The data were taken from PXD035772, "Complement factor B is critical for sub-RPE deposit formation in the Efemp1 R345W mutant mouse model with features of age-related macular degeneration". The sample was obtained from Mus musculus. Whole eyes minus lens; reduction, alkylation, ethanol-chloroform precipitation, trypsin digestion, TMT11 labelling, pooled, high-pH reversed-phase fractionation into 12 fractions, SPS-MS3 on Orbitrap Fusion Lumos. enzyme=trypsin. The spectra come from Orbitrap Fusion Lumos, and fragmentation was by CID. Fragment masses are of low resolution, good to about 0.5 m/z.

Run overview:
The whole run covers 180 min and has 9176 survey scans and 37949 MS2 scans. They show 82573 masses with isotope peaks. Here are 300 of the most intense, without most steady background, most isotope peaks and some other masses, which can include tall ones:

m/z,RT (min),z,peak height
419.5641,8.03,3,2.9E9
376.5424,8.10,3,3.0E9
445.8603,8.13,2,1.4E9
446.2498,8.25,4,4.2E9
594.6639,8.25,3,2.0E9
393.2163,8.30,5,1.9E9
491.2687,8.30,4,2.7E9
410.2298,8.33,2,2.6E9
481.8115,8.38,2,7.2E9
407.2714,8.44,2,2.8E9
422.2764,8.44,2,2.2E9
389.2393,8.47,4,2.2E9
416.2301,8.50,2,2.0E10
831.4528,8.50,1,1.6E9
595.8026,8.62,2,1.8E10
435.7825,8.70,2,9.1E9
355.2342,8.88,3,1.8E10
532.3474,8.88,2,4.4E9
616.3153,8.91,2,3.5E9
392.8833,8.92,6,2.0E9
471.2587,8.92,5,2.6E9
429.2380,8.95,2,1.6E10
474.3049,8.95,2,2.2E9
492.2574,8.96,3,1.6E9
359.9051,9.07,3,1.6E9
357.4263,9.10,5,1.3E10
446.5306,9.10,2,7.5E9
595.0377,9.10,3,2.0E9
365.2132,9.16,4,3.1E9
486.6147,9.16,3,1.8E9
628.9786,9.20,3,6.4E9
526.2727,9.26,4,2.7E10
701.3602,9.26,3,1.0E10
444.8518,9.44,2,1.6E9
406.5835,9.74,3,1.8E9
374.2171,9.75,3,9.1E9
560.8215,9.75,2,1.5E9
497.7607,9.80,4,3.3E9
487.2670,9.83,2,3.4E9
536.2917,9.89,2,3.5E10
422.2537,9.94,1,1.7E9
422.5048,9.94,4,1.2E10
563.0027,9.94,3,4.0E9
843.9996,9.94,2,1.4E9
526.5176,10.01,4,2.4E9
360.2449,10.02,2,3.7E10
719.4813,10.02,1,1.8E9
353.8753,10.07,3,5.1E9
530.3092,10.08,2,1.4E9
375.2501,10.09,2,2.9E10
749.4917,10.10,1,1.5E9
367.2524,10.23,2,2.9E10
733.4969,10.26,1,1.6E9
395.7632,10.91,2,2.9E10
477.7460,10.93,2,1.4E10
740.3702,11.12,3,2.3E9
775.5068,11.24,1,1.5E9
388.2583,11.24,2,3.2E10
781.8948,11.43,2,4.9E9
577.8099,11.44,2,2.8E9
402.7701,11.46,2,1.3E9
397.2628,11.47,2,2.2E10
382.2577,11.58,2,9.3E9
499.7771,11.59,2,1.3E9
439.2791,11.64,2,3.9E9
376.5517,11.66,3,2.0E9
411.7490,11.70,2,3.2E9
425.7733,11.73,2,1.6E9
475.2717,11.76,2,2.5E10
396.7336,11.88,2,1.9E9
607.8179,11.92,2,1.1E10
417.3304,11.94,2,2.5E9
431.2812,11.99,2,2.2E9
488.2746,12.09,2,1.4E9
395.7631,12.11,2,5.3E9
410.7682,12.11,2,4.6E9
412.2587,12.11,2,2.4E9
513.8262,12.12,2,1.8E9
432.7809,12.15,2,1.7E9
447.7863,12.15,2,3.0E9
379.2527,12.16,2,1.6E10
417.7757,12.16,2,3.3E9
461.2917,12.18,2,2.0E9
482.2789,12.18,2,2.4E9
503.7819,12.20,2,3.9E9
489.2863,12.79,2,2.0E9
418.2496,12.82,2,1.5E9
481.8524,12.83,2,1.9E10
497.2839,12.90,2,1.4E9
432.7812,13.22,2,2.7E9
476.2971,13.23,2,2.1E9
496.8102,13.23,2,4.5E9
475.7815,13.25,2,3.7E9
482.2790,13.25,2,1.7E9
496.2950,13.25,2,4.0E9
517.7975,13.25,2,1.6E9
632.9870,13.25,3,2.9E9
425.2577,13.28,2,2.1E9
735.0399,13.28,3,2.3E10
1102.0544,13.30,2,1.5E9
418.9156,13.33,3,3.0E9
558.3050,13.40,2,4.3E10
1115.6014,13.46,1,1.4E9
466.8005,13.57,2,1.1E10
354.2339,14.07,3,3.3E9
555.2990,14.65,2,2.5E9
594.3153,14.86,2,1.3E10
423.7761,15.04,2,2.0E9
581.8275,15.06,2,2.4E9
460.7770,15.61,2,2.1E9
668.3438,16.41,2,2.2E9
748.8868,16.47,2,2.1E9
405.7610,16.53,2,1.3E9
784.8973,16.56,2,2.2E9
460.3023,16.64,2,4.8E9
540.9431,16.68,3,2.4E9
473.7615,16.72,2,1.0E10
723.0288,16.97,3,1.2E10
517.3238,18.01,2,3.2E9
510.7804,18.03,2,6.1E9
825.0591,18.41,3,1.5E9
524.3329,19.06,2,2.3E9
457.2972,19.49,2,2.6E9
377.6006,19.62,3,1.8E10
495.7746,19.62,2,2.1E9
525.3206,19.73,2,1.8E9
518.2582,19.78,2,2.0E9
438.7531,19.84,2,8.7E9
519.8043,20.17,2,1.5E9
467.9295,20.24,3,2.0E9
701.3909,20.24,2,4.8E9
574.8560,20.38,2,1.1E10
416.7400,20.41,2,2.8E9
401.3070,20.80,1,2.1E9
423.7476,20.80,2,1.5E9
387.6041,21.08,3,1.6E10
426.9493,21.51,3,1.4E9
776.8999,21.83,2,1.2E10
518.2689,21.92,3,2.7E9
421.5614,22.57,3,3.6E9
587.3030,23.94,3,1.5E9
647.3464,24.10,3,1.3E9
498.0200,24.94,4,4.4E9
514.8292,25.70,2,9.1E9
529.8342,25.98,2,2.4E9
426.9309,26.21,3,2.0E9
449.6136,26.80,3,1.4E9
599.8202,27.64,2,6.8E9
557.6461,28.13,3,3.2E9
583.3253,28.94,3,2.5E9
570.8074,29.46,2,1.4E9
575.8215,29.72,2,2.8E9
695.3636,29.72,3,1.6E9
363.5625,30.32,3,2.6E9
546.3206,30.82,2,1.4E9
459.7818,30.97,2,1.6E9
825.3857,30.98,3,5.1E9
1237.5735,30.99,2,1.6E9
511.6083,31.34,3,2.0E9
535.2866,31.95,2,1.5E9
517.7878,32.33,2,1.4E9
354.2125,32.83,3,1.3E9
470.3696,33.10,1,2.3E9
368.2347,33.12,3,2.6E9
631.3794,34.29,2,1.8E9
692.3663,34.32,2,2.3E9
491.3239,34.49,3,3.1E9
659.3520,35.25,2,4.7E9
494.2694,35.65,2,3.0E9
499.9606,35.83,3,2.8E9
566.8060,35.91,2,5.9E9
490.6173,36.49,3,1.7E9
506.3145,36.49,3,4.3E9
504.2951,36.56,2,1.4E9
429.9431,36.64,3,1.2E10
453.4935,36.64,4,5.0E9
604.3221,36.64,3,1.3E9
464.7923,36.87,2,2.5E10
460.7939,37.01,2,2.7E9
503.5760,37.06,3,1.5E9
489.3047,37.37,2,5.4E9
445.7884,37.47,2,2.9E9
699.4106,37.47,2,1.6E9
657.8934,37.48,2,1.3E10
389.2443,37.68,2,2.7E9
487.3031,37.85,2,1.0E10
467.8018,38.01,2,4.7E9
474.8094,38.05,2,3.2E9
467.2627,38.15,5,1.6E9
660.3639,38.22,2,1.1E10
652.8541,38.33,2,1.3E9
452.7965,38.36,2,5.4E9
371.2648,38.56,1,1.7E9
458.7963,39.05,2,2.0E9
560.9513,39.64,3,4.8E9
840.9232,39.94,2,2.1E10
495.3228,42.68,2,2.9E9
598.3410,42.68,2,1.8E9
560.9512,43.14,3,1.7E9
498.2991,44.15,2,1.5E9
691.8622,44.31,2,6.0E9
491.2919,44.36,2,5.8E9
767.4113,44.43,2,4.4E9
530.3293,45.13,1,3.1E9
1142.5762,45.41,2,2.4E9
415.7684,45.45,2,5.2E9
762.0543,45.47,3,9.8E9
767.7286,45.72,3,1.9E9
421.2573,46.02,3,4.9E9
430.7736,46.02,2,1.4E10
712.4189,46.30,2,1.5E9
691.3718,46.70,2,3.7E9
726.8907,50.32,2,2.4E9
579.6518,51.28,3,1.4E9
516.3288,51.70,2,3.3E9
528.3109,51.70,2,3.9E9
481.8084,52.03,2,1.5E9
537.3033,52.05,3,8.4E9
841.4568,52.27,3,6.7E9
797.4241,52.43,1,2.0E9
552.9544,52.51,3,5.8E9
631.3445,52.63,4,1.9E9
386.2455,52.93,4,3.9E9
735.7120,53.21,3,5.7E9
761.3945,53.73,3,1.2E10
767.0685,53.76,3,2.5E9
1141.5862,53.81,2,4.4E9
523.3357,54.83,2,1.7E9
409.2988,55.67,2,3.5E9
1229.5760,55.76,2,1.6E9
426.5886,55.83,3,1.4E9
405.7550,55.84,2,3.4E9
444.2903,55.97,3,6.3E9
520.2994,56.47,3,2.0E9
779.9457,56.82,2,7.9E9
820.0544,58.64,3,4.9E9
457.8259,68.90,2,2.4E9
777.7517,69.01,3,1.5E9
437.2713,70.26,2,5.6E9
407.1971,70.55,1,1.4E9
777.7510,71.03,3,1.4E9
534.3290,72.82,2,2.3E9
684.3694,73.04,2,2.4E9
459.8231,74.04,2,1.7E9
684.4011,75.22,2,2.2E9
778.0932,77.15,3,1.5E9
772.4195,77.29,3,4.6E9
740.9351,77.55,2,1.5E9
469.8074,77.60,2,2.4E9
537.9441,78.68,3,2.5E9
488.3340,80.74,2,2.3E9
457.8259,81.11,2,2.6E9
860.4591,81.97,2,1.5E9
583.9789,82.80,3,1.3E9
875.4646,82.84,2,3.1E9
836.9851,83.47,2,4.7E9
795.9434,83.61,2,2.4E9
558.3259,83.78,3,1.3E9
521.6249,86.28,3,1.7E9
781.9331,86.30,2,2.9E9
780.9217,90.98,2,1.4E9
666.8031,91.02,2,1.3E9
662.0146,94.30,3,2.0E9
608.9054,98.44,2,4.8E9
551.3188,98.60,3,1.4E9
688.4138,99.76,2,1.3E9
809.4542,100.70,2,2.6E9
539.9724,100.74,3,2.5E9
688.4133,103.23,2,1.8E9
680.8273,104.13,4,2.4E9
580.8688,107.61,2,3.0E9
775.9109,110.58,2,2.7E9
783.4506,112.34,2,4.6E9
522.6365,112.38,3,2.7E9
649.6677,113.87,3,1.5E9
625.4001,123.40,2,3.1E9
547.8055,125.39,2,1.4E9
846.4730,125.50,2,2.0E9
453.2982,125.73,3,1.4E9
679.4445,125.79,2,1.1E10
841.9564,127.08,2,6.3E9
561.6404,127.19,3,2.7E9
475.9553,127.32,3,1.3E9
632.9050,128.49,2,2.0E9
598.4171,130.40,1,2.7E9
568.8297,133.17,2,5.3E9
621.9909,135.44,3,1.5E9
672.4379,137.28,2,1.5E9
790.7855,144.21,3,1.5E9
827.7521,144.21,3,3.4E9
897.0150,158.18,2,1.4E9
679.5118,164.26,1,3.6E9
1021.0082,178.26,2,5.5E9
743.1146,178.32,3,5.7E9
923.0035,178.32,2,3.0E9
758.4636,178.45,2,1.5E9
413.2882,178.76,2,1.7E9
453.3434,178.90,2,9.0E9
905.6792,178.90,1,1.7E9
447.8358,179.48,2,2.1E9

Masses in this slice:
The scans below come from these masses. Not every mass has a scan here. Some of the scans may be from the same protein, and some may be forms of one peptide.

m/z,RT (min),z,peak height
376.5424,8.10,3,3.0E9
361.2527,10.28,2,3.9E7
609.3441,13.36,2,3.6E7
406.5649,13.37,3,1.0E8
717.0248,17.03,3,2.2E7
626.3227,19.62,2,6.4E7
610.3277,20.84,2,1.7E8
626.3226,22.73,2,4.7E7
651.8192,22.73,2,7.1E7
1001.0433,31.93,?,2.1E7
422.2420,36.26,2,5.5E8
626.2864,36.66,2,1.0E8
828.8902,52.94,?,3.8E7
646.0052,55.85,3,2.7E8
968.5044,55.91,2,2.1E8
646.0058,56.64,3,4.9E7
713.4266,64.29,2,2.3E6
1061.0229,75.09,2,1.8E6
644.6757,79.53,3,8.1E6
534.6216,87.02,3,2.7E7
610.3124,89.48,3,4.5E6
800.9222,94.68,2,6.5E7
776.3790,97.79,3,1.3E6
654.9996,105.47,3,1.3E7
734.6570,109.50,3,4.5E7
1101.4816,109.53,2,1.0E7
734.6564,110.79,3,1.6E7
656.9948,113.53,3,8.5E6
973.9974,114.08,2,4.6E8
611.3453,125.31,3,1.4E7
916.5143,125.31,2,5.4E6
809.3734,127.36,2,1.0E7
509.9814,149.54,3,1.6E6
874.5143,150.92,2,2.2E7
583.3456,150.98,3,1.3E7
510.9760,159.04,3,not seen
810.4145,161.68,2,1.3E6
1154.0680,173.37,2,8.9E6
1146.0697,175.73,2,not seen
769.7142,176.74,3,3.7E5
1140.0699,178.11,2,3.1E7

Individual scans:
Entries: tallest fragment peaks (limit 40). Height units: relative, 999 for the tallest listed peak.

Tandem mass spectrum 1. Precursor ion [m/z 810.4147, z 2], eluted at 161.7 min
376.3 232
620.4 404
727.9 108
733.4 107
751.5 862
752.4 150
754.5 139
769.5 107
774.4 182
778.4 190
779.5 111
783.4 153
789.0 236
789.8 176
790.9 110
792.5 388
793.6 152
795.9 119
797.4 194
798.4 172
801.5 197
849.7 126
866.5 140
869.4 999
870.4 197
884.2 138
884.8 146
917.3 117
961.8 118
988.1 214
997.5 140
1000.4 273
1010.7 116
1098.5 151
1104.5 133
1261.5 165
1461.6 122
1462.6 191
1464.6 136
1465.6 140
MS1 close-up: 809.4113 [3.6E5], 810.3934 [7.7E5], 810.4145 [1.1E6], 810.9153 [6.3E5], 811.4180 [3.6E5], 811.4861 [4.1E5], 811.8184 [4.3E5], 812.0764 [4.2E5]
Fragment matches: {"376.3": "y1+", "620.4": "y3+", "751.5": "y4+", "866.5": "y5+", "997.5": "y6+", "1098.5": "y7+", "754.5": "b4+", "869.4": "b5+", "1000.4": "b6+", "801.5": "p-H2O++", "752.4": "y4+ 13C", "870.4": "b5+ 13C"}
Shortlist:
#1 [+229.1629]-EYTMDMPFK[+229.1629] (99%)

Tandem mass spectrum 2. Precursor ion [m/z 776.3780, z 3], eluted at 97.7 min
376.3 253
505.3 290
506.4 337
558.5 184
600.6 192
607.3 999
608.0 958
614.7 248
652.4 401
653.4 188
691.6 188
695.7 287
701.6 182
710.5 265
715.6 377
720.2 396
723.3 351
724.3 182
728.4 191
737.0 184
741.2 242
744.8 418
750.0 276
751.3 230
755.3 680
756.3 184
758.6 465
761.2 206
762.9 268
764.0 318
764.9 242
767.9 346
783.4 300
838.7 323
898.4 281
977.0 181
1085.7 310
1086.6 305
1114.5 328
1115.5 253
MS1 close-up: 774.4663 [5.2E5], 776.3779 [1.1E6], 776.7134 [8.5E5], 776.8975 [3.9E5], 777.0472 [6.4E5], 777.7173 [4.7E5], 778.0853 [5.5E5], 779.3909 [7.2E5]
Fragment matches: {"376.3": "y1+", "505.3": "y2+", "652.4": "y3+", "783.4": "y4+", "898.4": "y5+", "1114.5": "y7+", "723.3": "y10++", "506.4": "b8++", "607.3": "b10++", "715.6": "b12++", "838.7": "b14++", "764.0": "b13-H2O++", "653.4": "y3+ 13C", "1115.5": "y7+ 13C"}
Shortlist:
#1 [+229.1629]-REGPVGGESDSEDMFEK[+229.1629] (99%)

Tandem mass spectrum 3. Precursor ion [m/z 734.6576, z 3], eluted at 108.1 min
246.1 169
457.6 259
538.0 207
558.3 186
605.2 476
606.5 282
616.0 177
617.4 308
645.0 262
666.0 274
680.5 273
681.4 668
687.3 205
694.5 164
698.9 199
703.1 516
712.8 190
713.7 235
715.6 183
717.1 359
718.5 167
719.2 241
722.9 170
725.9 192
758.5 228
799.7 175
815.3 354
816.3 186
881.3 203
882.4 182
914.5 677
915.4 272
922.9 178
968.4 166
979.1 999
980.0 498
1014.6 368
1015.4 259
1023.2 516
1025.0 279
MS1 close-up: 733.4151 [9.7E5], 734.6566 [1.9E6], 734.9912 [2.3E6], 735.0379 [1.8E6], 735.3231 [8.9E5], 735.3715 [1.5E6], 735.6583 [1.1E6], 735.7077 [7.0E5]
Fragment matches: {"246.1": "y2+", "605.2": "y5+", "881.3": "y7+", "968.4": "y8+", "645.0": "y10++", "694.5": "y11++", "758.5": "y12++", "558.3": "b3+", "687.3": "b4+", "815.3": "b5+", "914.5": "b6+", "617.4": "b8++", "799.7": "b11++", "979.1": "b14++", "1014.6": "b15++", "725.9": "b10-H2O++", "816.3": "b5+ 13C", "915.4": "b6+ 13C"}
Shortlist:
#1 [+229.1629]-N[+0.9840]NVEQVC[+57.0215]C[+57.0215]SFEC[+57.0215]QAAR (55%)
#2 [+229.1629]-NN[+0.9840]VEQVC[+57.0215]C[+57.0215]SFEC[+57.0215]QAAR (40%)

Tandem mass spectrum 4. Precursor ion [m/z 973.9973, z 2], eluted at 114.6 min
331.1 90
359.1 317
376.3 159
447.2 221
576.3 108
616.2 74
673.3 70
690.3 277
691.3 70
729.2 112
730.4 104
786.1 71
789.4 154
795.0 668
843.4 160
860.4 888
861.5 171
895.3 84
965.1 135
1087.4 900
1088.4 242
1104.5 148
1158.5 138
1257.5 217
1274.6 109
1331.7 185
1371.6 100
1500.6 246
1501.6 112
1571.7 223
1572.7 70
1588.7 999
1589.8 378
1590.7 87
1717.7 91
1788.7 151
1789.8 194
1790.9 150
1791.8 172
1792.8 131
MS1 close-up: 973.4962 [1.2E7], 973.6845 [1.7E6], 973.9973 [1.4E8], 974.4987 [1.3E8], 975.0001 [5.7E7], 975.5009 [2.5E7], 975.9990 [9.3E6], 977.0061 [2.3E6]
Fragment matches: {"376.3": "y1+", "447.2": "y2+", "576.3": "y3+", "690.3": "y4+", "789.4": "y5+", "860.4": "y6+", "1104.5": "y8+", "1274.6": "y10+", "1331.7": "y11+", "1588.7": "y13+", "795.0": "y13++", "359.1": "b1+", "616.2": "b3+", "843.4": "b6+", "1087.4": "b8+", "1158.5": "b9+", "1257.5": "b10+", "1371.6": "b11+", "1500.6": "b12+", "1571.7": "b13+", "786.1": "y13-H2O++", "331.1": "a1+", "965.1": "p-H2O++", "691.3": "y4+ 13C", "861.5": "y6+ 13C", "1088.4": "b8+ 13C", "1501.6": "b12+ 13C", "1572.7": "b13+ 13C", "1589.8": "y13+ 13C"}
Shortlist:
#1 [+229.1629]-EPC[+57.0215]GGLEDAVNEAK[+229.1629] (99%)

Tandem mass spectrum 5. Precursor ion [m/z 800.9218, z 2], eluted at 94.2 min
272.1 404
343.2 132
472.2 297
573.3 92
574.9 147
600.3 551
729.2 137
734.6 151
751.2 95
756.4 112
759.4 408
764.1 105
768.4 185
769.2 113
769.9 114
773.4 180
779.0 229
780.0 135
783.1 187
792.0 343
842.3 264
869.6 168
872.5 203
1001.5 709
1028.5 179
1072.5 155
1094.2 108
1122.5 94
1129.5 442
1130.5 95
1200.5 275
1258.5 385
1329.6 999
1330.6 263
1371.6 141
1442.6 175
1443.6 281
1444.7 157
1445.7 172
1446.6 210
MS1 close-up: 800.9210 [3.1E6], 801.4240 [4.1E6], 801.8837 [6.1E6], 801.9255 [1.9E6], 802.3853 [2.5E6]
Fragment matches: {"272.1": "y2+", "600.3": "y5+", "729.2": "y6+", "842.3": "y7+", "1028.5": "y9+", "1129.5": "y10+", "1258.5": "y11+", "343.2": "b1+", "472.2": "b2+", "573.3": "b3+", "759.4": "b5+", "872.5": "b6+", "1001.5": "b7+", "1072.5": "b8+", "1200.5": "b9+", "1329.6": "b10+", "792.0": "p-H2O++", "1130.5": "y10+ 13C", "1330.6": "b10+ 13C"}
Shortlist:
#1 [+229.1629]-LETGELEAQEPR (99%)

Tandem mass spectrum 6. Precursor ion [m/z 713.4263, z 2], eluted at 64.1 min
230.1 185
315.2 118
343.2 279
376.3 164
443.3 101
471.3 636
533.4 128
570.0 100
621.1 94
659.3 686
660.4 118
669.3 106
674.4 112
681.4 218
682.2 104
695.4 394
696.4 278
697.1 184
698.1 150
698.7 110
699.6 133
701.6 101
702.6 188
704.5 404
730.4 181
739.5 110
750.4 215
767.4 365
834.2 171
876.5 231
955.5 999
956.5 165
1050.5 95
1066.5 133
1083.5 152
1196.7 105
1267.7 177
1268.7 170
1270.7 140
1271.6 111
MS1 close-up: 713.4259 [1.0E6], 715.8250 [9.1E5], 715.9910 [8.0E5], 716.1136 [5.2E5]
Fragment matches: {"376.3": "y1+", "659.3": "y4+", "730.4": "y5+", "955.5": "y7+", "1083.5": "y8+", "343.2": "b1+", "471.3": "b2+", "767.4": "b5+", "1050.5": "b8+", "1066.5": "y8-NH3+", "533.4": "y8-H2O++", "750.4": "b5-NH3+", "315.2": "a1+", "443.3": "a2+", "704.5": "p-H2O++", "660.4": "y4+ 13C", "956.5": "y7+ 13C"}
Shortlist:
#1 [+229.1629]-IQPQAPGEK[+229.1629] (99%)

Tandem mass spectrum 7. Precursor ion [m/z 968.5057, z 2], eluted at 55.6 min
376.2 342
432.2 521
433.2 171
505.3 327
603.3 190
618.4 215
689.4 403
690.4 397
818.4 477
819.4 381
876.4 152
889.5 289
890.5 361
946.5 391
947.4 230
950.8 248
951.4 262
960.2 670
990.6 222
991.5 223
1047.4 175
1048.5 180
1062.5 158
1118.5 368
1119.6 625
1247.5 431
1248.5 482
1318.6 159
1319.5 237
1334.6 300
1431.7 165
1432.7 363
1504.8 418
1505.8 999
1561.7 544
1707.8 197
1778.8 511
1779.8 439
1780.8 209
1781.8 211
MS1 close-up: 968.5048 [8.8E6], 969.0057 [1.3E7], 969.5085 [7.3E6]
Fragment matches: {"376.2": "y1+", "505.3": "y2+", "618.4": "y3+", "689.4": "y4+", "889.5": "y6+", "990.6": "y7+", "1504.8": "y13+", "432.2": "b2+", "603.3": "b4+", "946.5": "b8+", "1047.4": "b9+", "1247.5": "b11+", "1318.6": "b12+", "1431.7": "b13+", "818.4": "b6+ or y5+", "1118.5": "y9+ or b10+", "433.2": "b2+ 13C", "947.4": "b8+ 13C"}
Shortlist:
#1 [+229.1629]-SDGNSQGATAEAIEK[+229.1629] (99%)

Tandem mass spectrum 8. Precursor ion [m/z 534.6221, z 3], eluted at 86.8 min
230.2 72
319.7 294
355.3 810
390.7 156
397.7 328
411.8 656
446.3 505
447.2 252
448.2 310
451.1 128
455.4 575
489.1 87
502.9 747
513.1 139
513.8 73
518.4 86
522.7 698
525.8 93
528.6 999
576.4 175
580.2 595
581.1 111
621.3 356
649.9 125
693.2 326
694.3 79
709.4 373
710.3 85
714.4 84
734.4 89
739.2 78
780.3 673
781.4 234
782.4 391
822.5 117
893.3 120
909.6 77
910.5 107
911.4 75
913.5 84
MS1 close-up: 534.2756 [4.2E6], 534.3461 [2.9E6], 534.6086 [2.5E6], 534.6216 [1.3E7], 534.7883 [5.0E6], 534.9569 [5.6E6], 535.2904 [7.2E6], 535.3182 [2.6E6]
Fragment matches: {"451.1": "y3+", "580.2": "y4+", "693.2": "y5+", "780.3": "y6+", "390.7": "y6++", "893.3": "y7+", "518.4": "y9++", "319.7": "b4++", "709.4": "b5+", "355.3": "b5++", "822.5": "b6+", "411.8": "b6++", "909.6": "b7+", "455.4": "b7++", "576.4": "b9++", "649.9": "b10++", "714.4": "b11++", "446.3": "b7-H2O++", "502.9": "b8-H2O++", "528.6": "p-H2O+++", "581.1": "y4+ 13C", "694.3": "y5+ 13C", "710.3": "b5+ 13C", "781.4": "y6+ 13C"}
Shortlist:
#1 [+229.1629]-HSLAAISLEM[+15.9949]ER (99%)

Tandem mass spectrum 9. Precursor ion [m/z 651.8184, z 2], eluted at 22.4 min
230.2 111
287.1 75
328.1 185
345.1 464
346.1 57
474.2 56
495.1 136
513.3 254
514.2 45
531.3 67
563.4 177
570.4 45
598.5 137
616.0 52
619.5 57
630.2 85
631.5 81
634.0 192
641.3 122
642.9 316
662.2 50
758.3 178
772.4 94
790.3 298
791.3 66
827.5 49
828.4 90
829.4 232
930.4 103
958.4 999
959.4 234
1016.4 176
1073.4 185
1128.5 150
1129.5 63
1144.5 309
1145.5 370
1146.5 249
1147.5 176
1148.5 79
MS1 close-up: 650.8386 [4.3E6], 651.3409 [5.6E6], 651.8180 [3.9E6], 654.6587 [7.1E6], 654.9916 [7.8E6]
Fragment matches: {"345.1": "y3+", "474.2": "y4+", "531.3": "y5+", "662.2": "y6+", "790.3": "y8+", "1016.4": "y10+", "287.1": "b1+", "513.3": "b3+", "570.4": "b4+", "641.3": "b5+", "772.4": "b6+", "829.4": "b7+", "958.4": "b8+", "1128.5": "b10+", "328.1": "y3-NH3+", "495.1": "b3-H2O+", "930.4": "a8+", "642.9": "p-H2O++", "791.3": "y8+ 13C", "959.4": "b8+ 13C", "1129.5": "b10+ 13C"}
Shortlist:
#1 [+229.1629]-GPEGAMGEP[+15.9949]GR (70%)
#2 something else (30%)

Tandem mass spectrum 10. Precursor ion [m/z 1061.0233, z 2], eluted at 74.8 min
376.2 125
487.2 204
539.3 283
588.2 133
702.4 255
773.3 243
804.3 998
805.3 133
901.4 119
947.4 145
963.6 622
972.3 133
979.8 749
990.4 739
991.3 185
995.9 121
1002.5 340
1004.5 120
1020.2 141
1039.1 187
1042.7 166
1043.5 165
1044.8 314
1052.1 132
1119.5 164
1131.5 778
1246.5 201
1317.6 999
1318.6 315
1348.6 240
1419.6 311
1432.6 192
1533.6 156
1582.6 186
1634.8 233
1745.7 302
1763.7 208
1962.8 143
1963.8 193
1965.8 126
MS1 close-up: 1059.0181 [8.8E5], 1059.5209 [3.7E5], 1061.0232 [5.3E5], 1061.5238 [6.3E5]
Fragment matches: {"376.2": "y1+", "539.3": "y2+", "702.4": "y3+", "773.3": "y4+", "901.4": "y5+", "1002.5": "y6+", "1131.5": "y7+", "1246.5": "y8+", "1317.6": "y9+", "1432.6": "y10+", "1533.6": "y11+", "1634.8": "y12+", "1763.7": "y13+", "487.2": "b2+", "588.2": "b3+", "804.3": "b5+", "990.4": "b7+", "1119.5": "b8+", "1348.6": "b10+", "1419.6": "b11+", "1582.6": "b12+", "1745.7": "b13+", "972.3": "b7-H2O+", "1052.1": "p-H2O++", "805.3": "b5+ 13C", "991.3": "b7+ 13C", "1318.6": "y9+ 13C"}
Shortlist:
#1 [+229.1629]-QETTDADETQAYYK[+229.1629] (99%)

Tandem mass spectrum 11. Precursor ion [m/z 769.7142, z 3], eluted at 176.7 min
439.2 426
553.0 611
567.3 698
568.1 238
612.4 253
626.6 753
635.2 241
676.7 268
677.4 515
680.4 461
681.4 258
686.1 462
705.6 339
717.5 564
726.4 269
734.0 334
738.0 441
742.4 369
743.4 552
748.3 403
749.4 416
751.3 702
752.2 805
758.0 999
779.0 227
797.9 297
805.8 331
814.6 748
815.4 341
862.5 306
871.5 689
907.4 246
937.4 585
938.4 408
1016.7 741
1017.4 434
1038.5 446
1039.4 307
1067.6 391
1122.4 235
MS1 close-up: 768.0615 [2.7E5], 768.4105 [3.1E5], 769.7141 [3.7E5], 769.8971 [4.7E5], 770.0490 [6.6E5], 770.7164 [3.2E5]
Fragment matches: {"439.2": "y3+", "567.3": "y4+", "680.4": "y5+", "751.3": "y6+", "937.4": "y8+", "1038.5": "y9+", "907.4": "b5+", "1122.4": "b8+", "686.1": "b10++", "779.0": "b12++", "814.6": "b13++", "1016.7": "b16++", "676.7": "b10-H2O++", "568.1": "y4+ 13C", "681.4": "y5+ 13C", "938.4": "y8+ 13C", "1039.4": "y9+ 13C"}
Shortlist:
#1 [+229.1629]-LQW[+31.9898]M[+15.9949]AGGTFTGEALQYTR (35%)
#2 something else (65%)

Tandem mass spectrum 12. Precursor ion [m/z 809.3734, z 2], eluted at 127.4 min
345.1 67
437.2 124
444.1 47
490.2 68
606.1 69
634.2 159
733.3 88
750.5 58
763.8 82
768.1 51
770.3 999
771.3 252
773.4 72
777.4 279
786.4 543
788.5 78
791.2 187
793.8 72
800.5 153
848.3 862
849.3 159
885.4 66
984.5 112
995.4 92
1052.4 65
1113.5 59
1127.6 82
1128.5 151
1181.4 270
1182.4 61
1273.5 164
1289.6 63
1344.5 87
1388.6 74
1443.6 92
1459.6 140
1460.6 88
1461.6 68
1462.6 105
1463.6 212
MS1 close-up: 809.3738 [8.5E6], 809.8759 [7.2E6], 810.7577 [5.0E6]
Fragment matches: {"437.2": "y3+", "770.3": "y6+", "885.4": "y7+", "984.5": "y8+", "1113.5": "y9+", "1273.5": "y10+", "345.1": "b1+", "634.2": "b3+", "733.3": "b4+", "848.3": "b5+", "995.4": "b6+", "1052.4": "b7+", "1181.4": "b8+", "1344.5": "b9+", "1443.6": "b10+", "606.1": "a3+", "800.5": "p-H2O++", "771.3": "y6+ 13C", "849.3": "b5+ 13C", "1182.4": "b8+ 13C"}
Shortlist:
#1 [+229.1629]-DC[+57.0215]EVDFGEYVR (99%)

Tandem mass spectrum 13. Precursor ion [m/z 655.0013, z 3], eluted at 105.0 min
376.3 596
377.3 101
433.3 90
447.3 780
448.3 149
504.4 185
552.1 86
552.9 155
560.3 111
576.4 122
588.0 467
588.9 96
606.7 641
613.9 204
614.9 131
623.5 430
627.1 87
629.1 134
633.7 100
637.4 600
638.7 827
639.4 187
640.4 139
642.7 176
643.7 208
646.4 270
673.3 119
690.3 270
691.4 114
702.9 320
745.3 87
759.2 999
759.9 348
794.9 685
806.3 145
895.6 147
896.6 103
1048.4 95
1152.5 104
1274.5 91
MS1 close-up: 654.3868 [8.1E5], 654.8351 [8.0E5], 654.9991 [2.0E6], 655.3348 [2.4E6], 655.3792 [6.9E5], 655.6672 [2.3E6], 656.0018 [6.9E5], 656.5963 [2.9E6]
Fragment matches: {"376.3": "y1+", "447.3": "y2+", "576.4": "y3+", "690.3": "y4+", "1274.5": "y10+", "552.1": "b8++", "588.0": "b9++", "637.4": "b10++", "759.2": "b12++", "673.3": "y4-NH3+", "377.3": "y1+ 13C", "448.3": "y2+ 13C", "691.4": "y4+ 13C"}
Shortlist:
#1 [+229.1629]-EP[+15.9949]C[+57.0215]GGLEDAVNEAK[+229.1629] (25%)
#2 something else (75%)

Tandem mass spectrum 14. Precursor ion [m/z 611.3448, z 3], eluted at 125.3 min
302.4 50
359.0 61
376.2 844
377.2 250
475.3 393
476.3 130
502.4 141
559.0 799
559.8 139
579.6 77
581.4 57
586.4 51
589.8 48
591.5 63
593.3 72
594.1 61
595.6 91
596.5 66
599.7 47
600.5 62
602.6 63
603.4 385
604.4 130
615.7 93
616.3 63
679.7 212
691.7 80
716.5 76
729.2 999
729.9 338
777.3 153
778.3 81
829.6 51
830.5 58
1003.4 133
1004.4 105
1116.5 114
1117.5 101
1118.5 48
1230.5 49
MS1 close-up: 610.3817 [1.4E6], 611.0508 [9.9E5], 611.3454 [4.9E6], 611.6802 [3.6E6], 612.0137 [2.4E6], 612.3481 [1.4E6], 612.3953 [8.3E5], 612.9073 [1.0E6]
Fragment matches: {"376.2": "y1+", "475.3": "y2+", "603.4": "y3+", "302.4": "y3++", "716.5": "y4+", "829.6": "y5+", "593.3": "y8++", "777.3": "b5+", "1003.4": "b7+", "502.4": "b7++", "1116.5": "b8+", "559.0": "b8++", "615.7": "b9++", "729.2": "b11++", "586.4": "y3-NH3+", "679.7": "b10++ or y10++", "476.3": "y2+ 13C", "604.4": "y3+ 13C", "778.3": "b5+ 13C", "1004.4": "b7+ 13C", "1117.5": "b8+ 13C"}
Shortlist:
#1 [+229.1629]-M[+15.9949]PSSEPELIQVK[+229.1629] (99%)

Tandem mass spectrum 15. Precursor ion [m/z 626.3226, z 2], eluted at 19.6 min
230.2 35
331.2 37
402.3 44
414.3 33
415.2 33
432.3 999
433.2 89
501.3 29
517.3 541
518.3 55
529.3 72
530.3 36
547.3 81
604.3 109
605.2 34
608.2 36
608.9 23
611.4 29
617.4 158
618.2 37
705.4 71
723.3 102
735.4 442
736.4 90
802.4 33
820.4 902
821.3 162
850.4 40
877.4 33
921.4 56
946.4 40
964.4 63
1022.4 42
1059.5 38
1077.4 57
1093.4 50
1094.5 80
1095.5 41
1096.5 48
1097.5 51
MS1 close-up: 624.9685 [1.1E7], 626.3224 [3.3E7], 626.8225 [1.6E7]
Fragment matches: {"432.3": "y4+", "547.3": "y5+", "735.4": "y7+", "850.4": "y8+", "921.4": "y9+", "331.2": "b1+", "402.3": "b2+", "517.3": "b3+", "705.4": "b5+", "820.4": "b6+", "877.4": "b7+", "964.4": "b8+", "1077.4": "b9+", "414.3": "y4-H2O+", "415.2": "y4-NH3+", "529.3": "y5-H2O+", "802.4": "b6-H2O+", "946.4": "b8-H2O+", "1059.5": "b9-H2O+", "617.4": "p-H2O++", "433.2": "y4+ 13C", "518.3": "b3+ 13C", "736.4": "y7+ 13C", "821.3": "b6+ 13C"}
Shortlist:
#1 [+229.1629]-TADTSDGSLR (99%)

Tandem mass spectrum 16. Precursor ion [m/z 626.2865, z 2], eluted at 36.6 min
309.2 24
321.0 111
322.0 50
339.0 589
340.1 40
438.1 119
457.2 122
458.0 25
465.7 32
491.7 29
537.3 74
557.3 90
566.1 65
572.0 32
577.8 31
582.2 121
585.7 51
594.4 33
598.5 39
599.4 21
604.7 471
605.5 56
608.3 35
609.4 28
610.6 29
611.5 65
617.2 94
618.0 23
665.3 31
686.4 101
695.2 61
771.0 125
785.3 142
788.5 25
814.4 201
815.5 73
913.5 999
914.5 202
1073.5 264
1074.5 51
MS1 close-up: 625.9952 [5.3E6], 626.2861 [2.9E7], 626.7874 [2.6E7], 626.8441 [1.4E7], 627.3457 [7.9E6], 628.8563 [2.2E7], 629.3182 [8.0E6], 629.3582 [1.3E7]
Fragment matches: {"339.0": "y2+", "438.1": "y3+", "566.1": "y4+", "695.2": "y5+", "557.3": "b3+", "686.4": "b4+", "814.4": "b5+", "913.5": "b6+", "1073.5": "b7+", "321.0": "y2-H2O+", "617.2": "p-H2O++", "815.5": "b5+ 13C", "914.5": "b6+ 13C", "1074.5": "b7+ 13C"}
Shortlist:
#1 [+229.1629]-NNVEQVC[+57.0215]C[+57.0215] (99%)

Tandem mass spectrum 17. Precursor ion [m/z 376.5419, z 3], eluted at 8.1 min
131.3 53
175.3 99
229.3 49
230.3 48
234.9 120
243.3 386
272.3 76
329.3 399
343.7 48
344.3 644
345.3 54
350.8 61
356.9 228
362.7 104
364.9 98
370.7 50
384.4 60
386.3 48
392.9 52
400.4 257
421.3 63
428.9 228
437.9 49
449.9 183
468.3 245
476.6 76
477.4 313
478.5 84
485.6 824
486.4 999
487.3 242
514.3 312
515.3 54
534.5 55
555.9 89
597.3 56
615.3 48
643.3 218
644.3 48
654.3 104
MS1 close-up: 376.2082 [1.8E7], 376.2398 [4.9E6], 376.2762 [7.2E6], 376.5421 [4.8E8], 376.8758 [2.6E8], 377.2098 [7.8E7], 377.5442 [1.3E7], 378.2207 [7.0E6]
Fragment matches: {"175.3": "y1+", "272.3": "y2+", "329.3": "y3+", "485.6": "y4+", "243.3": "y4++", "392.9": "y7++", "421.3": "y8++", "344.3": "b2+", "514.3": "b4+", "400.4": "b6++", "428.9": "b7++", "477.4": "b8++", "468.3": "b8-H2O++ or y4-NH3+", "515.3": "b4+ 13C"}
Shortlist:
#1 [+229.1629]-GGP[+15.9949]GERGPR (75%)
#2 something else (25%)

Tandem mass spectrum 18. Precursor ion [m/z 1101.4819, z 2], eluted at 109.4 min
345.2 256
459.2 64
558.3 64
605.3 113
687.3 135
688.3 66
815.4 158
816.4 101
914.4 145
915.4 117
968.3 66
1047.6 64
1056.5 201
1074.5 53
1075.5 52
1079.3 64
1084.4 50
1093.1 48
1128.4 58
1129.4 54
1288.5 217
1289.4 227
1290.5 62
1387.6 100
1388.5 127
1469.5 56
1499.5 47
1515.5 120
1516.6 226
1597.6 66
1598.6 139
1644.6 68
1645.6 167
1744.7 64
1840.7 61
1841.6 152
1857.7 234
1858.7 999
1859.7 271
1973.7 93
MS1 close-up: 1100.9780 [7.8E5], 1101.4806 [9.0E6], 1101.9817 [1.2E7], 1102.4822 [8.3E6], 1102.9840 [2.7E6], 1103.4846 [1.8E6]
Fragment matches: {"605.3": "y5+", "968.3": "y8+", "1128.4": "y9+", "1288.5": "y10+", "1387.6": "y11+", "1515.5": "y12+", "1644.6": "y13+", "1857.7": "y15+", "345.2": "b1+", "459.2": "b2+", "558.3": "b3+", "687.3": "b4+", "815.4": "b5+", "914.4": "b6+", "1074.5": "b7+", "1597.6": "b11+", "1840.7": "y15-NH3+", "1056.5": "b7-H2O+", "688.3": "b4+ 13C", "816.4": "b5+ 13C"}
Shortlist:
#1 [+229.1629]-N[+0.9840]NVEQVC[+57.0215]C[+57.0215]SFEC[+57.0215]QAAR (98%)

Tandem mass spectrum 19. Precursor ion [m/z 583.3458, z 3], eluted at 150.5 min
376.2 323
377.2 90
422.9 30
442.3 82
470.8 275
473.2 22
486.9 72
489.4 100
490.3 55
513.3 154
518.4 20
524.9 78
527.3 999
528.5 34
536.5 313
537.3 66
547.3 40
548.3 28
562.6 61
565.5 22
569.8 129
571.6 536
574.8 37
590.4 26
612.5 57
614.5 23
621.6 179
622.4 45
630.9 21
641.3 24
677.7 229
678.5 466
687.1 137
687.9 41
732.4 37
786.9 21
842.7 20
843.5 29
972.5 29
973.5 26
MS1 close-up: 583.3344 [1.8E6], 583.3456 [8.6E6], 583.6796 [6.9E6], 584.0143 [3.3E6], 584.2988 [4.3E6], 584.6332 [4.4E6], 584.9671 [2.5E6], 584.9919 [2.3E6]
Fragment matches: {"376.2": "y1+", "489.4": "y2+", "590.4": "y3+", "473.2": "b3+", "422.9": "b6++", "972.5": "b7+", "486.9": "b7++", "536.5": "b8++", "687.1": "b11++", "527.3": "b8-H2O++", "621.6": "b10-H2O++", "377.2": "y1+ 13C"}
Shortlist:
#1 [+229.1629]-VSGLEEQVSTLK[+229.1629] (90%)

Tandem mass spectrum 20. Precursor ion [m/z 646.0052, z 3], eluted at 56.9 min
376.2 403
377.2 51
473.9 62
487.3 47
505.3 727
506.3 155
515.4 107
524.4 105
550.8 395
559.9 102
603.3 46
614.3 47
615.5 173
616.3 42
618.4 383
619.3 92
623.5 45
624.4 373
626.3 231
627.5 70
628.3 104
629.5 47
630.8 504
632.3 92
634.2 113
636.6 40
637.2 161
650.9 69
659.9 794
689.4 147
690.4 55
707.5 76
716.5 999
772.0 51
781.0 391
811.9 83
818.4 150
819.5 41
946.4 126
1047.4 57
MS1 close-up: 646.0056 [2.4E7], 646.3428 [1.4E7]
The same neutral mass as scan 7, in a different charge state. Recurring here: scan 7's b4+, b8+, b9+, y1+, y2+, y3+ and y4+.
Fragment matches: {"376.2": "y1+", "505.3": "y2+", "618.4": "y3+", "689.4": "y4+", "818.4": "y5+", "603.3": "b4+", "946.4": "b8+", "473.9": "b8++", "1047.4": "b9+", "524.4": "b9++", "624.4": "b11++", "659.9": "b12++", "716.5": "b13++", "781.0": "b14++", "515.4": "b9-H2O++", "650.9": "b12-H2O++", "707.5": "b13-H2O++", "772.0": "b14-H2O++", "550.8": "b10-H2O++ or y9-H2O++", "559.9": "y9++ or b10++", "615.5": "b11-H2O++ or y10-NH3++", "377.2": "y1+ 13C", "506.3": "y2+ 13C", "619.3": "y3+ 13C", "819.5": "y5+ 13C"}
Shortlist:
#1 [+229.1629]-SDGNSQGATAEAIEK[+229.1629] (99%)

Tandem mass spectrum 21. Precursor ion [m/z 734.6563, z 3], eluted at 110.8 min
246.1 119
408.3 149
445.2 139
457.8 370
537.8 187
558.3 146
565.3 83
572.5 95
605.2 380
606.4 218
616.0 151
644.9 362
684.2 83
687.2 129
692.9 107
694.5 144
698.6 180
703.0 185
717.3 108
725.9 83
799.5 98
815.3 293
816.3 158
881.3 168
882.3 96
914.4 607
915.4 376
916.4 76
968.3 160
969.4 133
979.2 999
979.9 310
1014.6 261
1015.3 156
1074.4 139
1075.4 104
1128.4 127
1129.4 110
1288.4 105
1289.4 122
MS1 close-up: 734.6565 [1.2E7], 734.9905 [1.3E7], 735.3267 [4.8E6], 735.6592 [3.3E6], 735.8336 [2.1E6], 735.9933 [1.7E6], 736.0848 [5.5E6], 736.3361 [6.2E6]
The same neutral mass as scan 18, at another charge. Recurring here: that scan's b4+, b5+, b6+, b7+, y5+, y8+, y9+ and y10+.
Fragment matches: {"246.1": "y2+", "445.2": "y4+", "605.2": "y5+", "881.3": "y7+", "968.3": "y8+", "1128.4": "y9+", "1288.4": "y10+", "644.9": "y10++", "694.5": "y11++", "558.3": "b3+", "687.2": "b4+", "815.3": "b5+", "408.3": "b5++", "914.4": "b6+", "457.8": "b6++", "1074.4": "b7+", "537.8": "b7++", "799.5": "b11++", "979.2": "b14++", "1014.6": "b15++", "717.3": "y6-NH3+", "725.9": "b10-H2O++", "816.3": "b5+ 13C", "882.3": "y7+ 13C", "915.4": "b6+ 13C", "1075.4": "b7+ 13C", "1129.4": "y9+ 13C"}
Shortlist:
#1 [+229.1629]-N[+0.9840]NVEQVC[+57.0215]C[+57.0215]SFEC[+57.0215]QAAR (55%)
#2 [+229.1629]-NN[+0.9840]VEQVC[+57.0215]C[+57.0215]SFEC[+57.0215]QAAR (45%)

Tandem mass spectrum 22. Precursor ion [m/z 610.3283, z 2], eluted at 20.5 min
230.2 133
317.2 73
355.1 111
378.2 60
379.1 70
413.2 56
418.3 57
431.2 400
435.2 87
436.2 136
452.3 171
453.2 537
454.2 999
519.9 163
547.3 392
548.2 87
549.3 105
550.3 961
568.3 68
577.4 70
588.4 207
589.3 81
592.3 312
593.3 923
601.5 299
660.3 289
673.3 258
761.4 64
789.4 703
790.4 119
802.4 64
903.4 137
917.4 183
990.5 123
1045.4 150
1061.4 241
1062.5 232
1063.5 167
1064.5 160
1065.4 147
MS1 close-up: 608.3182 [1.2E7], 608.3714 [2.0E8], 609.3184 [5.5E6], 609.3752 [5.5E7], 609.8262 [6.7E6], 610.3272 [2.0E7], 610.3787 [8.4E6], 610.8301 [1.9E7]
Fragment matches: {"431.2": "y3+", "673.3": "y5+", "802.4": "y6+", "903.4": "y7+", "452.3": "y7++", "317.2": "b1+", "418.3": "b2+", "547.3": "b3+", "660.3": "b4+", "789.4": "b5+", "917.4": "b6+", "1045.4": "b7+", "413.2": "y3-H2O+", "761.4": "a5+", "601.5": "p-H2O++", "548.2": "b3+ 13C", "790.4": "b5+ 13C"}
Shortlist:
#1 [+229.1629]-STELEQQR (99%)

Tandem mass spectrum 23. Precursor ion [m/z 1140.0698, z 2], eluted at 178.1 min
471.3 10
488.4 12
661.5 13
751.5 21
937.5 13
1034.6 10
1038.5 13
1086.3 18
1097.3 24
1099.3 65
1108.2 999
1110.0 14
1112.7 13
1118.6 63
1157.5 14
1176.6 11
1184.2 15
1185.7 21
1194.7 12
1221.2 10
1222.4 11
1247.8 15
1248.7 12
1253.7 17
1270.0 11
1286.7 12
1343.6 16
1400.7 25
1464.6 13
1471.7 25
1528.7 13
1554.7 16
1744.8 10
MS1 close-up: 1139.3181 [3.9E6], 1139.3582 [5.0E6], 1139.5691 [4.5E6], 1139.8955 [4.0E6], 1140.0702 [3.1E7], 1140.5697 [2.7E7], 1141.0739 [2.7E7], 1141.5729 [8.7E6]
Fragment matches: {"751.5": "y6+", "937.5": "y8+", "1185.7": "y10+", "1400.7": "y13+", "1471.7": "y14+", "471.3": "b2+", "1528.7": "b12+"}
Shortlist:
#1 [+229.1629]-LQW[+3.9949]M[+15.9949]AGGTFTGEALQYTR (40%)
#2 something else (60%)

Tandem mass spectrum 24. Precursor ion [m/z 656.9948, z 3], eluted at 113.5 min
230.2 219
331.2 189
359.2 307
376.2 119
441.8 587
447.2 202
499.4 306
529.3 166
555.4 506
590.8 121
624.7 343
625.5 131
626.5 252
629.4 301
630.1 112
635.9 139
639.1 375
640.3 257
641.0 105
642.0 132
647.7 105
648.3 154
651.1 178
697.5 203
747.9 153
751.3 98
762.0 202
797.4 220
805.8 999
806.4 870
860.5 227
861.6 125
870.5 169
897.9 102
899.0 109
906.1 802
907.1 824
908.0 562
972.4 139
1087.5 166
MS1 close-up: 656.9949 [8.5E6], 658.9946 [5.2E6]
Fragment matches: {"376.2": "y1+", "447.2": "y2+", "860.5": "y6+", "499.4": "y7++", "805.8": "y13++", "359.2": "b1+", "972.4": "b7+", "555.4": "b8++", "590.8": "b9++", "697.5": "b11++", "762.0": "b12++", "331.2": "a1+", "651.1": "p-H2O+++", "861.6": "y6+ 13C"}
Shortlist:
#1 [+229.1629]-EPC[+57.0215]GGLEDAVNEAK[+229.1629] + a sodium ion in place of a proton (+21.982 Da) (site open) (40%)
#2 something else (60%)

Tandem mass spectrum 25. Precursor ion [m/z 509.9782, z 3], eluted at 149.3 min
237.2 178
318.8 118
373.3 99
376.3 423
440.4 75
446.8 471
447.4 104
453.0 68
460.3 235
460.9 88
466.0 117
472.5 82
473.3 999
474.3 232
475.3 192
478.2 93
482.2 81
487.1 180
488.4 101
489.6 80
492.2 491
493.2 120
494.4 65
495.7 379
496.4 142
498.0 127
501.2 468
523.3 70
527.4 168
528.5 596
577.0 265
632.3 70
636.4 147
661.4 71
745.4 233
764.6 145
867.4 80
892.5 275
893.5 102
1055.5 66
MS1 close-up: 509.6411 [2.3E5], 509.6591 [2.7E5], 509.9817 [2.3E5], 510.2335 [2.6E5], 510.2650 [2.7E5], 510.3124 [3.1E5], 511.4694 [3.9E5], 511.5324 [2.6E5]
Fragment matches: {"376.3": "y1+", "473.3": "y2+", "237.2": "y2++", "636.4": "y3+", "318.8": "y3++", "632.3": "b4+", "745.4": "b5+", "373.3": "b5++", "892.5": "b6+", "446.8": "b6++", "1055.5": "b7+", "528.5": "b7++", "577.0": "b8++", "474.3": "y2+ 13C", "893.5": "b6+ 13C"}
Shortlist:
#1 [+229.1629]-TTTVIFYPK[+229.1629] (99%)

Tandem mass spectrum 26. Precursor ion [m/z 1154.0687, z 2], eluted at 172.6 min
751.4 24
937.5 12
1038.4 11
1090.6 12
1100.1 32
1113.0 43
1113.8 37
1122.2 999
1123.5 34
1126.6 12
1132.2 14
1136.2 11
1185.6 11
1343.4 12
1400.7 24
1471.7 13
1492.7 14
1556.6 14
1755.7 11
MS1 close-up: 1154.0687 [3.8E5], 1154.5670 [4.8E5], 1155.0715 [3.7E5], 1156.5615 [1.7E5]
Fragment matches: {"751.4": "y6+", "937.5": "y8+", "1400.7": "y13+", "1556.6": "b12+"}
Shortlist:
#1 [+229.1629]-LQW[+31.9898]M[+15.9949]AGGTFTGEALQYTR (40%)
#2 something else (60%)

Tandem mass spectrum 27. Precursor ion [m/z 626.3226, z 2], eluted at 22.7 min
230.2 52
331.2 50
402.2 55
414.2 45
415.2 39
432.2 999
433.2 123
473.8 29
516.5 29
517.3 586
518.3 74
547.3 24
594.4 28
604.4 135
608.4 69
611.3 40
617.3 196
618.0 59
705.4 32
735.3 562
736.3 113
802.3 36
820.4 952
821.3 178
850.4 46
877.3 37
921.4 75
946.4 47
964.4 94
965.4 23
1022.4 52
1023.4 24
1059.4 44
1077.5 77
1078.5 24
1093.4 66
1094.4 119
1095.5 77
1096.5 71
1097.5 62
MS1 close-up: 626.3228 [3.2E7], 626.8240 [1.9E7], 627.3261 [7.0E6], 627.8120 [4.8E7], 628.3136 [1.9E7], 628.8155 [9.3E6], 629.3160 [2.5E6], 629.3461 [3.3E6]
The same precursor as scan 15, but 3 min later. Recurring here: that scan's b7+, b8+, b9+, y4+, y5+, y7+, y8+ and y9+.
Fragment matches: {"432.2": "y4+", "547.3": "y5+", "735.3": "y7+", "850.4": "y8+", "921.4": "y9+", "331.2": "b1+", "402.2": "b2+", "517.3": "b3+", "705.4": "b5+", "820.4": "b6+", "877.3": "b7+", "964.4": "b8+", "1077.5": "b9+", "414.2": "y4-H2O+", "802.3": "b6-H2O+", "946.4": "b8-H2O+", "1059.4": "b9-H2O+", "433.2": "y4+ 13C", "518.3": "b3+ 13C", "736.3": "y7+ 13C", "821.3": "b6+ 13C", "965.4": "b8+ 13C", "1078.5": "b9+ 13C"}
Shortlist:
#1 [+229.1629]-TADTSDGSLR (99%)

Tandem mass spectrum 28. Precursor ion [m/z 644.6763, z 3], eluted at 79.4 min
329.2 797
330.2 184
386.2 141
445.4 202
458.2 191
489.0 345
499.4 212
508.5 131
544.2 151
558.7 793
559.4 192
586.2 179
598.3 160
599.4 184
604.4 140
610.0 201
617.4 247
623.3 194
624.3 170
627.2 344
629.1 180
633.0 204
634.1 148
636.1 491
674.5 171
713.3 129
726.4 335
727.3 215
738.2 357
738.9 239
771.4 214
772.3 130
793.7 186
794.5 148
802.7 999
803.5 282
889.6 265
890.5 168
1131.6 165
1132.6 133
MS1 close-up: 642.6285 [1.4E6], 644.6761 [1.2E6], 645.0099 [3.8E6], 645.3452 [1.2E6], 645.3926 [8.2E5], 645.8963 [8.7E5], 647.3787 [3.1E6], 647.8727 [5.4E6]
Fragment matches: {"458.2": "y4+", "586.2": "y5+", "771.4": "y7+", "386.2": "y7++", "499.4": "b3+", "598.3": "b4+", "726.4": "b5+", "889.6": "b6+", "445.4": "b6++", "489.0": "b7++", "610.0": "b10++", "738.2": "b12++", "508.5": "b8-H2O++", "329.2": "y3+ or b1+", "802.7": "y15++ or b13++", "772.3": "y7+ 13C", "890.5": "b6+ 13C"}
Shortlist:
#1 [+229.1629]-VAVVQYSGQGQQQ[+0.9840]PGR (65%)
#2 [+229.1629]-VAVVQYSGQGQQ[+0.9840]QPGR (10%)
#3 something else (25%)

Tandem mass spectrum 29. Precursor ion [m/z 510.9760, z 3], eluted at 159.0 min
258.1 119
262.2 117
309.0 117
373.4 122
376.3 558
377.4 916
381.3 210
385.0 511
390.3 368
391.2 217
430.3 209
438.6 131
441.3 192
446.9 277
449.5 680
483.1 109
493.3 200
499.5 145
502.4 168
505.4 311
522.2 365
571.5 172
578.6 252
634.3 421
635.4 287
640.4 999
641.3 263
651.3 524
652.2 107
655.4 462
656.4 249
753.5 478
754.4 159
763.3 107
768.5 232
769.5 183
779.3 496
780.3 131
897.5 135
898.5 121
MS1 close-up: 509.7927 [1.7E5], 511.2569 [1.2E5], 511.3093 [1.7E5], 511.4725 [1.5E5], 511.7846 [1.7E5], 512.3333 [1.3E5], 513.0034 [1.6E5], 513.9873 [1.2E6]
Fragment matches: {"376.3": "y1+", "634.3": "y3+", "763.3": "y4+", "438.6": "y5++", "655.4": "b4+", "768.5": "b5+", "385.0": "b5++", "897.5": "b6+", "449.5": "b6++", "578.6": "b8++", "499.5": "a3+", "656.4": "b4+ 13C"}
Shortlist:
#1 [+229.1629]-LIAQLEEEK[+229.1629] (99%)

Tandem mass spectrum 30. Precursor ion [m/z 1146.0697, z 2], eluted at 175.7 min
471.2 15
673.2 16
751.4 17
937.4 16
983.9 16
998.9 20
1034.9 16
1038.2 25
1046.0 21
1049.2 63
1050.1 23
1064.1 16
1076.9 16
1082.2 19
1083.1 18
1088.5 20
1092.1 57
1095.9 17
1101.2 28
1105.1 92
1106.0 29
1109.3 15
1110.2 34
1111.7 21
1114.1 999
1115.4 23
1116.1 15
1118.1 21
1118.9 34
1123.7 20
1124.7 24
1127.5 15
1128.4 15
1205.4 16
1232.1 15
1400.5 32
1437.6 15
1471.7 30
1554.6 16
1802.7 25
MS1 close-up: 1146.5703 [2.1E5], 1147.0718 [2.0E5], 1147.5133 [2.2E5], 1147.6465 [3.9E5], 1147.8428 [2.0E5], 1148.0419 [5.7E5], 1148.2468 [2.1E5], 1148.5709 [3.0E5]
Fragment matches: {"751.4": "y6+", "937.4": "y8+", "1038.2": "y9+", "1400.5": "y13+", "1471.7": "y14+", "1802.7": "y16-H2O+"}
Shortlist:
#1 [+229.1629]-LQW[+15.9949]M[+15.9949]AGGTFTGEALQYTR (40%)
#2 something else (60%)

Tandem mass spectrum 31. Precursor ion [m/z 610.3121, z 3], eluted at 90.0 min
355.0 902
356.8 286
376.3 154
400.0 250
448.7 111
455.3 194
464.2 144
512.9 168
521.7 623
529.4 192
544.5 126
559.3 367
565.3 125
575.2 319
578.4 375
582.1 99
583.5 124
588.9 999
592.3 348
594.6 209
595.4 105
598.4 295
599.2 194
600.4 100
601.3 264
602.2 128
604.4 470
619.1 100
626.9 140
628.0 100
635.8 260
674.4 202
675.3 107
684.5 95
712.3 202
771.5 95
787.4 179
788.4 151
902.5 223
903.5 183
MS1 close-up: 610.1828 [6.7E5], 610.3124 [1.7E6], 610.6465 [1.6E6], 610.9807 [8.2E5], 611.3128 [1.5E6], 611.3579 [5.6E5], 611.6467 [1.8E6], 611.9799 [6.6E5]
Fragment matches: {"559.3": "y5+", "674.4": "y6+", "787.4": "y7+", "902.5": "y8+", "575.2": "b3+", "712.3": "b4+", "356.8": "b4++", "464.2": "b6++", "521.7": "b7++", "578.4": "b8++", "635.8": "b9++", "771.5": "b12++", "512.9": "b7-H2O++", "626.9": "b9-H2O++", "604.4": "p-H2O+++", "675.3": "y6+ 13C"}
Shortlist:
#1 [+229.1629]-DTEHSQDLDSALLR (99%)

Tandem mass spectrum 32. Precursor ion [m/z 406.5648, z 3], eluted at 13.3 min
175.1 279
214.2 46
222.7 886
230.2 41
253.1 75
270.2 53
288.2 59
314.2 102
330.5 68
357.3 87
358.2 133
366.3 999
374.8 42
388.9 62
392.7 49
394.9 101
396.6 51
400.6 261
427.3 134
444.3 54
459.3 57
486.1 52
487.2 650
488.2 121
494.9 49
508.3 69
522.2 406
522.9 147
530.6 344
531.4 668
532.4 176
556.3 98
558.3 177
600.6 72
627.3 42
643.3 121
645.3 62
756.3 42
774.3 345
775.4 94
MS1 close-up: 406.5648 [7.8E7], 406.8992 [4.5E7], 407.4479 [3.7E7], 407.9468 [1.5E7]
Fragment matches: {"175.1": "y1+", "444.3": "y3+", "222.7": "y3++", "366.3": "y6++", "358.2": "b1+", "487.2": "b2+", "558.3": "b3+", "645.3": "b4+", "774.3": "b5+", "522.2": "b7++", "427.3": "y3-NH3+", "556.3": "y4-NH3+", "643.3": "y5-NH3+", "357.3": "y6-H2O++", "627.3": "b4-H2O+", "756.3": "b5-H2O+", "459.3": "a2+", "314.2": "y2-NH3+ or b4-H2O++", "400.6": "p-H2O+++", "488.2": "b2+ 13C", "775.4": "b5+ 13C"}
Shortlist:
#1 [+229.1629]-QEASELRR (99%)

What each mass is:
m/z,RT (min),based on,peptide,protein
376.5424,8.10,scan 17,[+229.1629]-GGP[+15.9949]GERGPR (uncertain),"Col6a1, if the peptide is right"
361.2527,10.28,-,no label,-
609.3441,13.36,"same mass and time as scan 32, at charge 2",[+229.1629]-QEASELRR,Crocc
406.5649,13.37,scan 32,[+229.1629]-QEASELRR,Crocc
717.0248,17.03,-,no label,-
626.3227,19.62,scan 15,[+229.1629]-TADTSDGSLR,Crocc
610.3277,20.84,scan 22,[+229.1629]-STELEQQR,Crocc
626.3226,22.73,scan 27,[+229.1629]-TADTSDGSLR,Crocc
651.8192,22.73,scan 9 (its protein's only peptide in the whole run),[+229.1629]-GPEGAMGEP[+15.9949]GR (uncertain),"Col4a4, if the peptide is right (rests on one peptide)"
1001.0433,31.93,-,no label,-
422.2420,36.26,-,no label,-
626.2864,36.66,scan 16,[+229.1629]-NNVEQVC[+57.0215]C[+57.0215],Col6a1
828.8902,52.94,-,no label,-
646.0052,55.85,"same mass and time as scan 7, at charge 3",[+229.1629]-SDGNSQGATAEAIEK[+229.1629],Col6a1
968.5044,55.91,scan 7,[+229.1629]-SDGNSQGATAEAIEK[+229.1629],Col6a1
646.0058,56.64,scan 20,[+229.1629]-SDGNSQGATAEAIEK[+229.1629],Col6a1
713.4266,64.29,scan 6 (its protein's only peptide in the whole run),[+229.1629]-IQPQAPGEK[+229.1629],C2cd2 (rests on one peptide)
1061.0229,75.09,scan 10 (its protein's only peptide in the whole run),[+229.1629]-QETTDADETQAYYK[+229.1629],Ermn (rests on one peptide)
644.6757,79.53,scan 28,[+229.1629]-VAVVQYSGQGQQQ[+0.9840]PGR (uncertain),"Col6a1, if the peptide is right"
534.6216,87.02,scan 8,[+229.1629]-HSLAAISLEM[+15.9949]ER,Crocc
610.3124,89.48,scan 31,[+229.1629]-DTEHSQDLDSALLR,Crocc
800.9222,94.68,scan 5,[+229.1629]-LETGELEAQEPR,Crocc
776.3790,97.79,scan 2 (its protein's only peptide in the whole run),[+229.1629]-REGPVGGESDSEDMFEK[+229.1629],Mtcl1 (rests on one peptide)
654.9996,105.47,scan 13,[+229.1629]-EP[+15.9949]C[+57.0215]GGLEDAVNEAK[+229.1629] (only a guess),"Col6a1, if the peptide is right"
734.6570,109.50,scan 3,[+229.1629]-N[+0.9840]NVEQVC[+57.0215]C[+57.0215]SFEC[+57.0215]QAAR (site uncertain),Col6a1
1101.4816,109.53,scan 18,[+229.1629]-N[+0.9840]NVEQVC[+57.0215]C[+57.0215]SFEC[+57.0215]QAAR,Col6a1
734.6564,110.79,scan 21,[+229.1629]-N[+0.9840]NVEQVC[+57.0215]C[+57.0215]SFEC[+57.0215]QAAR (site uncertain),Col6a1
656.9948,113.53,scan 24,"[+229.1629]-EPC[+57.0215]GGLEDAVNEAK[+229.1629] and a sodium ion in place of a proton (+21.982 Da), position not fixed by the fragments (only a guess)","Col6a1, if the peptide is right"
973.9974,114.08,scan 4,[+229.1629]-EPC[+57.0215]GGLEDAVNEAK[+229.1629],Col6a1
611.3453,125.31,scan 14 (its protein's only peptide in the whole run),[+229.1629]-M[+15.9949]PSSEPELIQVK[+229.1629],Slc1a5 (rests on one peptide)
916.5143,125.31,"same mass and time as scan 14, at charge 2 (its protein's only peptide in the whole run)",[+229.1629]-M[+15.9949]PSSEPELIQVK[+229.1629],Slc1a5 (rests on one peptide)
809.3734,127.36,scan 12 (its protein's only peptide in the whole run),[+229.1629]-DC[+57.0215]EVDFGEYVR,S100a3 (rests on one peptide)
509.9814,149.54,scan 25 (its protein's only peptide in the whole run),[+229.1629]-TTTVIFYPK[+229.1629],Chac2 (rests on one peptide)
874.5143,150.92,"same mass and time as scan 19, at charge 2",[+229.1629]-VSGLEEQVSTLK[+229.1629],Crocc
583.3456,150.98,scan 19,[+229.1629]-VSGLEEQVSTLK[+229.1629],Crocc
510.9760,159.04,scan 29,[+229.1629]-LIAQLEEEK[+229.1629],Crocc
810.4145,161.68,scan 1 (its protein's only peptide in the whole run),[+229.1629]-EYTMDMPFK[+229.1629],Serpinb9 (rests on one peptide)
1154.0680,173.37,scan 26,[+229.1629]-LQW[+31.9898]M[+15.9949]AGGTFTGEALQYTR (only a guess),"Col6a1, if the peptide is right"
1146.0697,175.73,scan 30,[+229.1629]-LQW[+15.9949]M[+15.9949]AGGTFTGEALQYTR (only a guess),"Col6a1, if the peptide is right"
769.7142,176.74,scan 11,[+229.1629]-LQW[+31.9898]M[+15.9949]AGGTFTGEALQYTR (only a guess),"Col6a1, if the peptide is right"
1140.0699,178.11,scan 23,[+229.1629]-LQW[+3.9949]M[+15.9949]AGGTFTGEALQYTR (only a guess),"Col6a1, if the peptide is right"

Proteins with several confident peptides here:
- Scans 3, 4, 7, 16, 18, 20 and 21: 4 peptides of Collagen alpha-1(VI) chain (Col6a1, Q04857). These scans cover residues 166-179, 240-255 and 940-954 of its 1025 residues. Scans 11, 13, 17, 23, 24, 26, 28 and 30 may belong here too.
- Scans 5, 8, 15, 19, 22, 27, 29, 31 and 32: 8 peptides of Rootletin (Crocc, Q8CJ40). These scans cover residues 126-137, 200-207, 210-223, 478-487, 759-767, 1084-1095, 1197-1204 and 1975-1986 of its 2009 residues.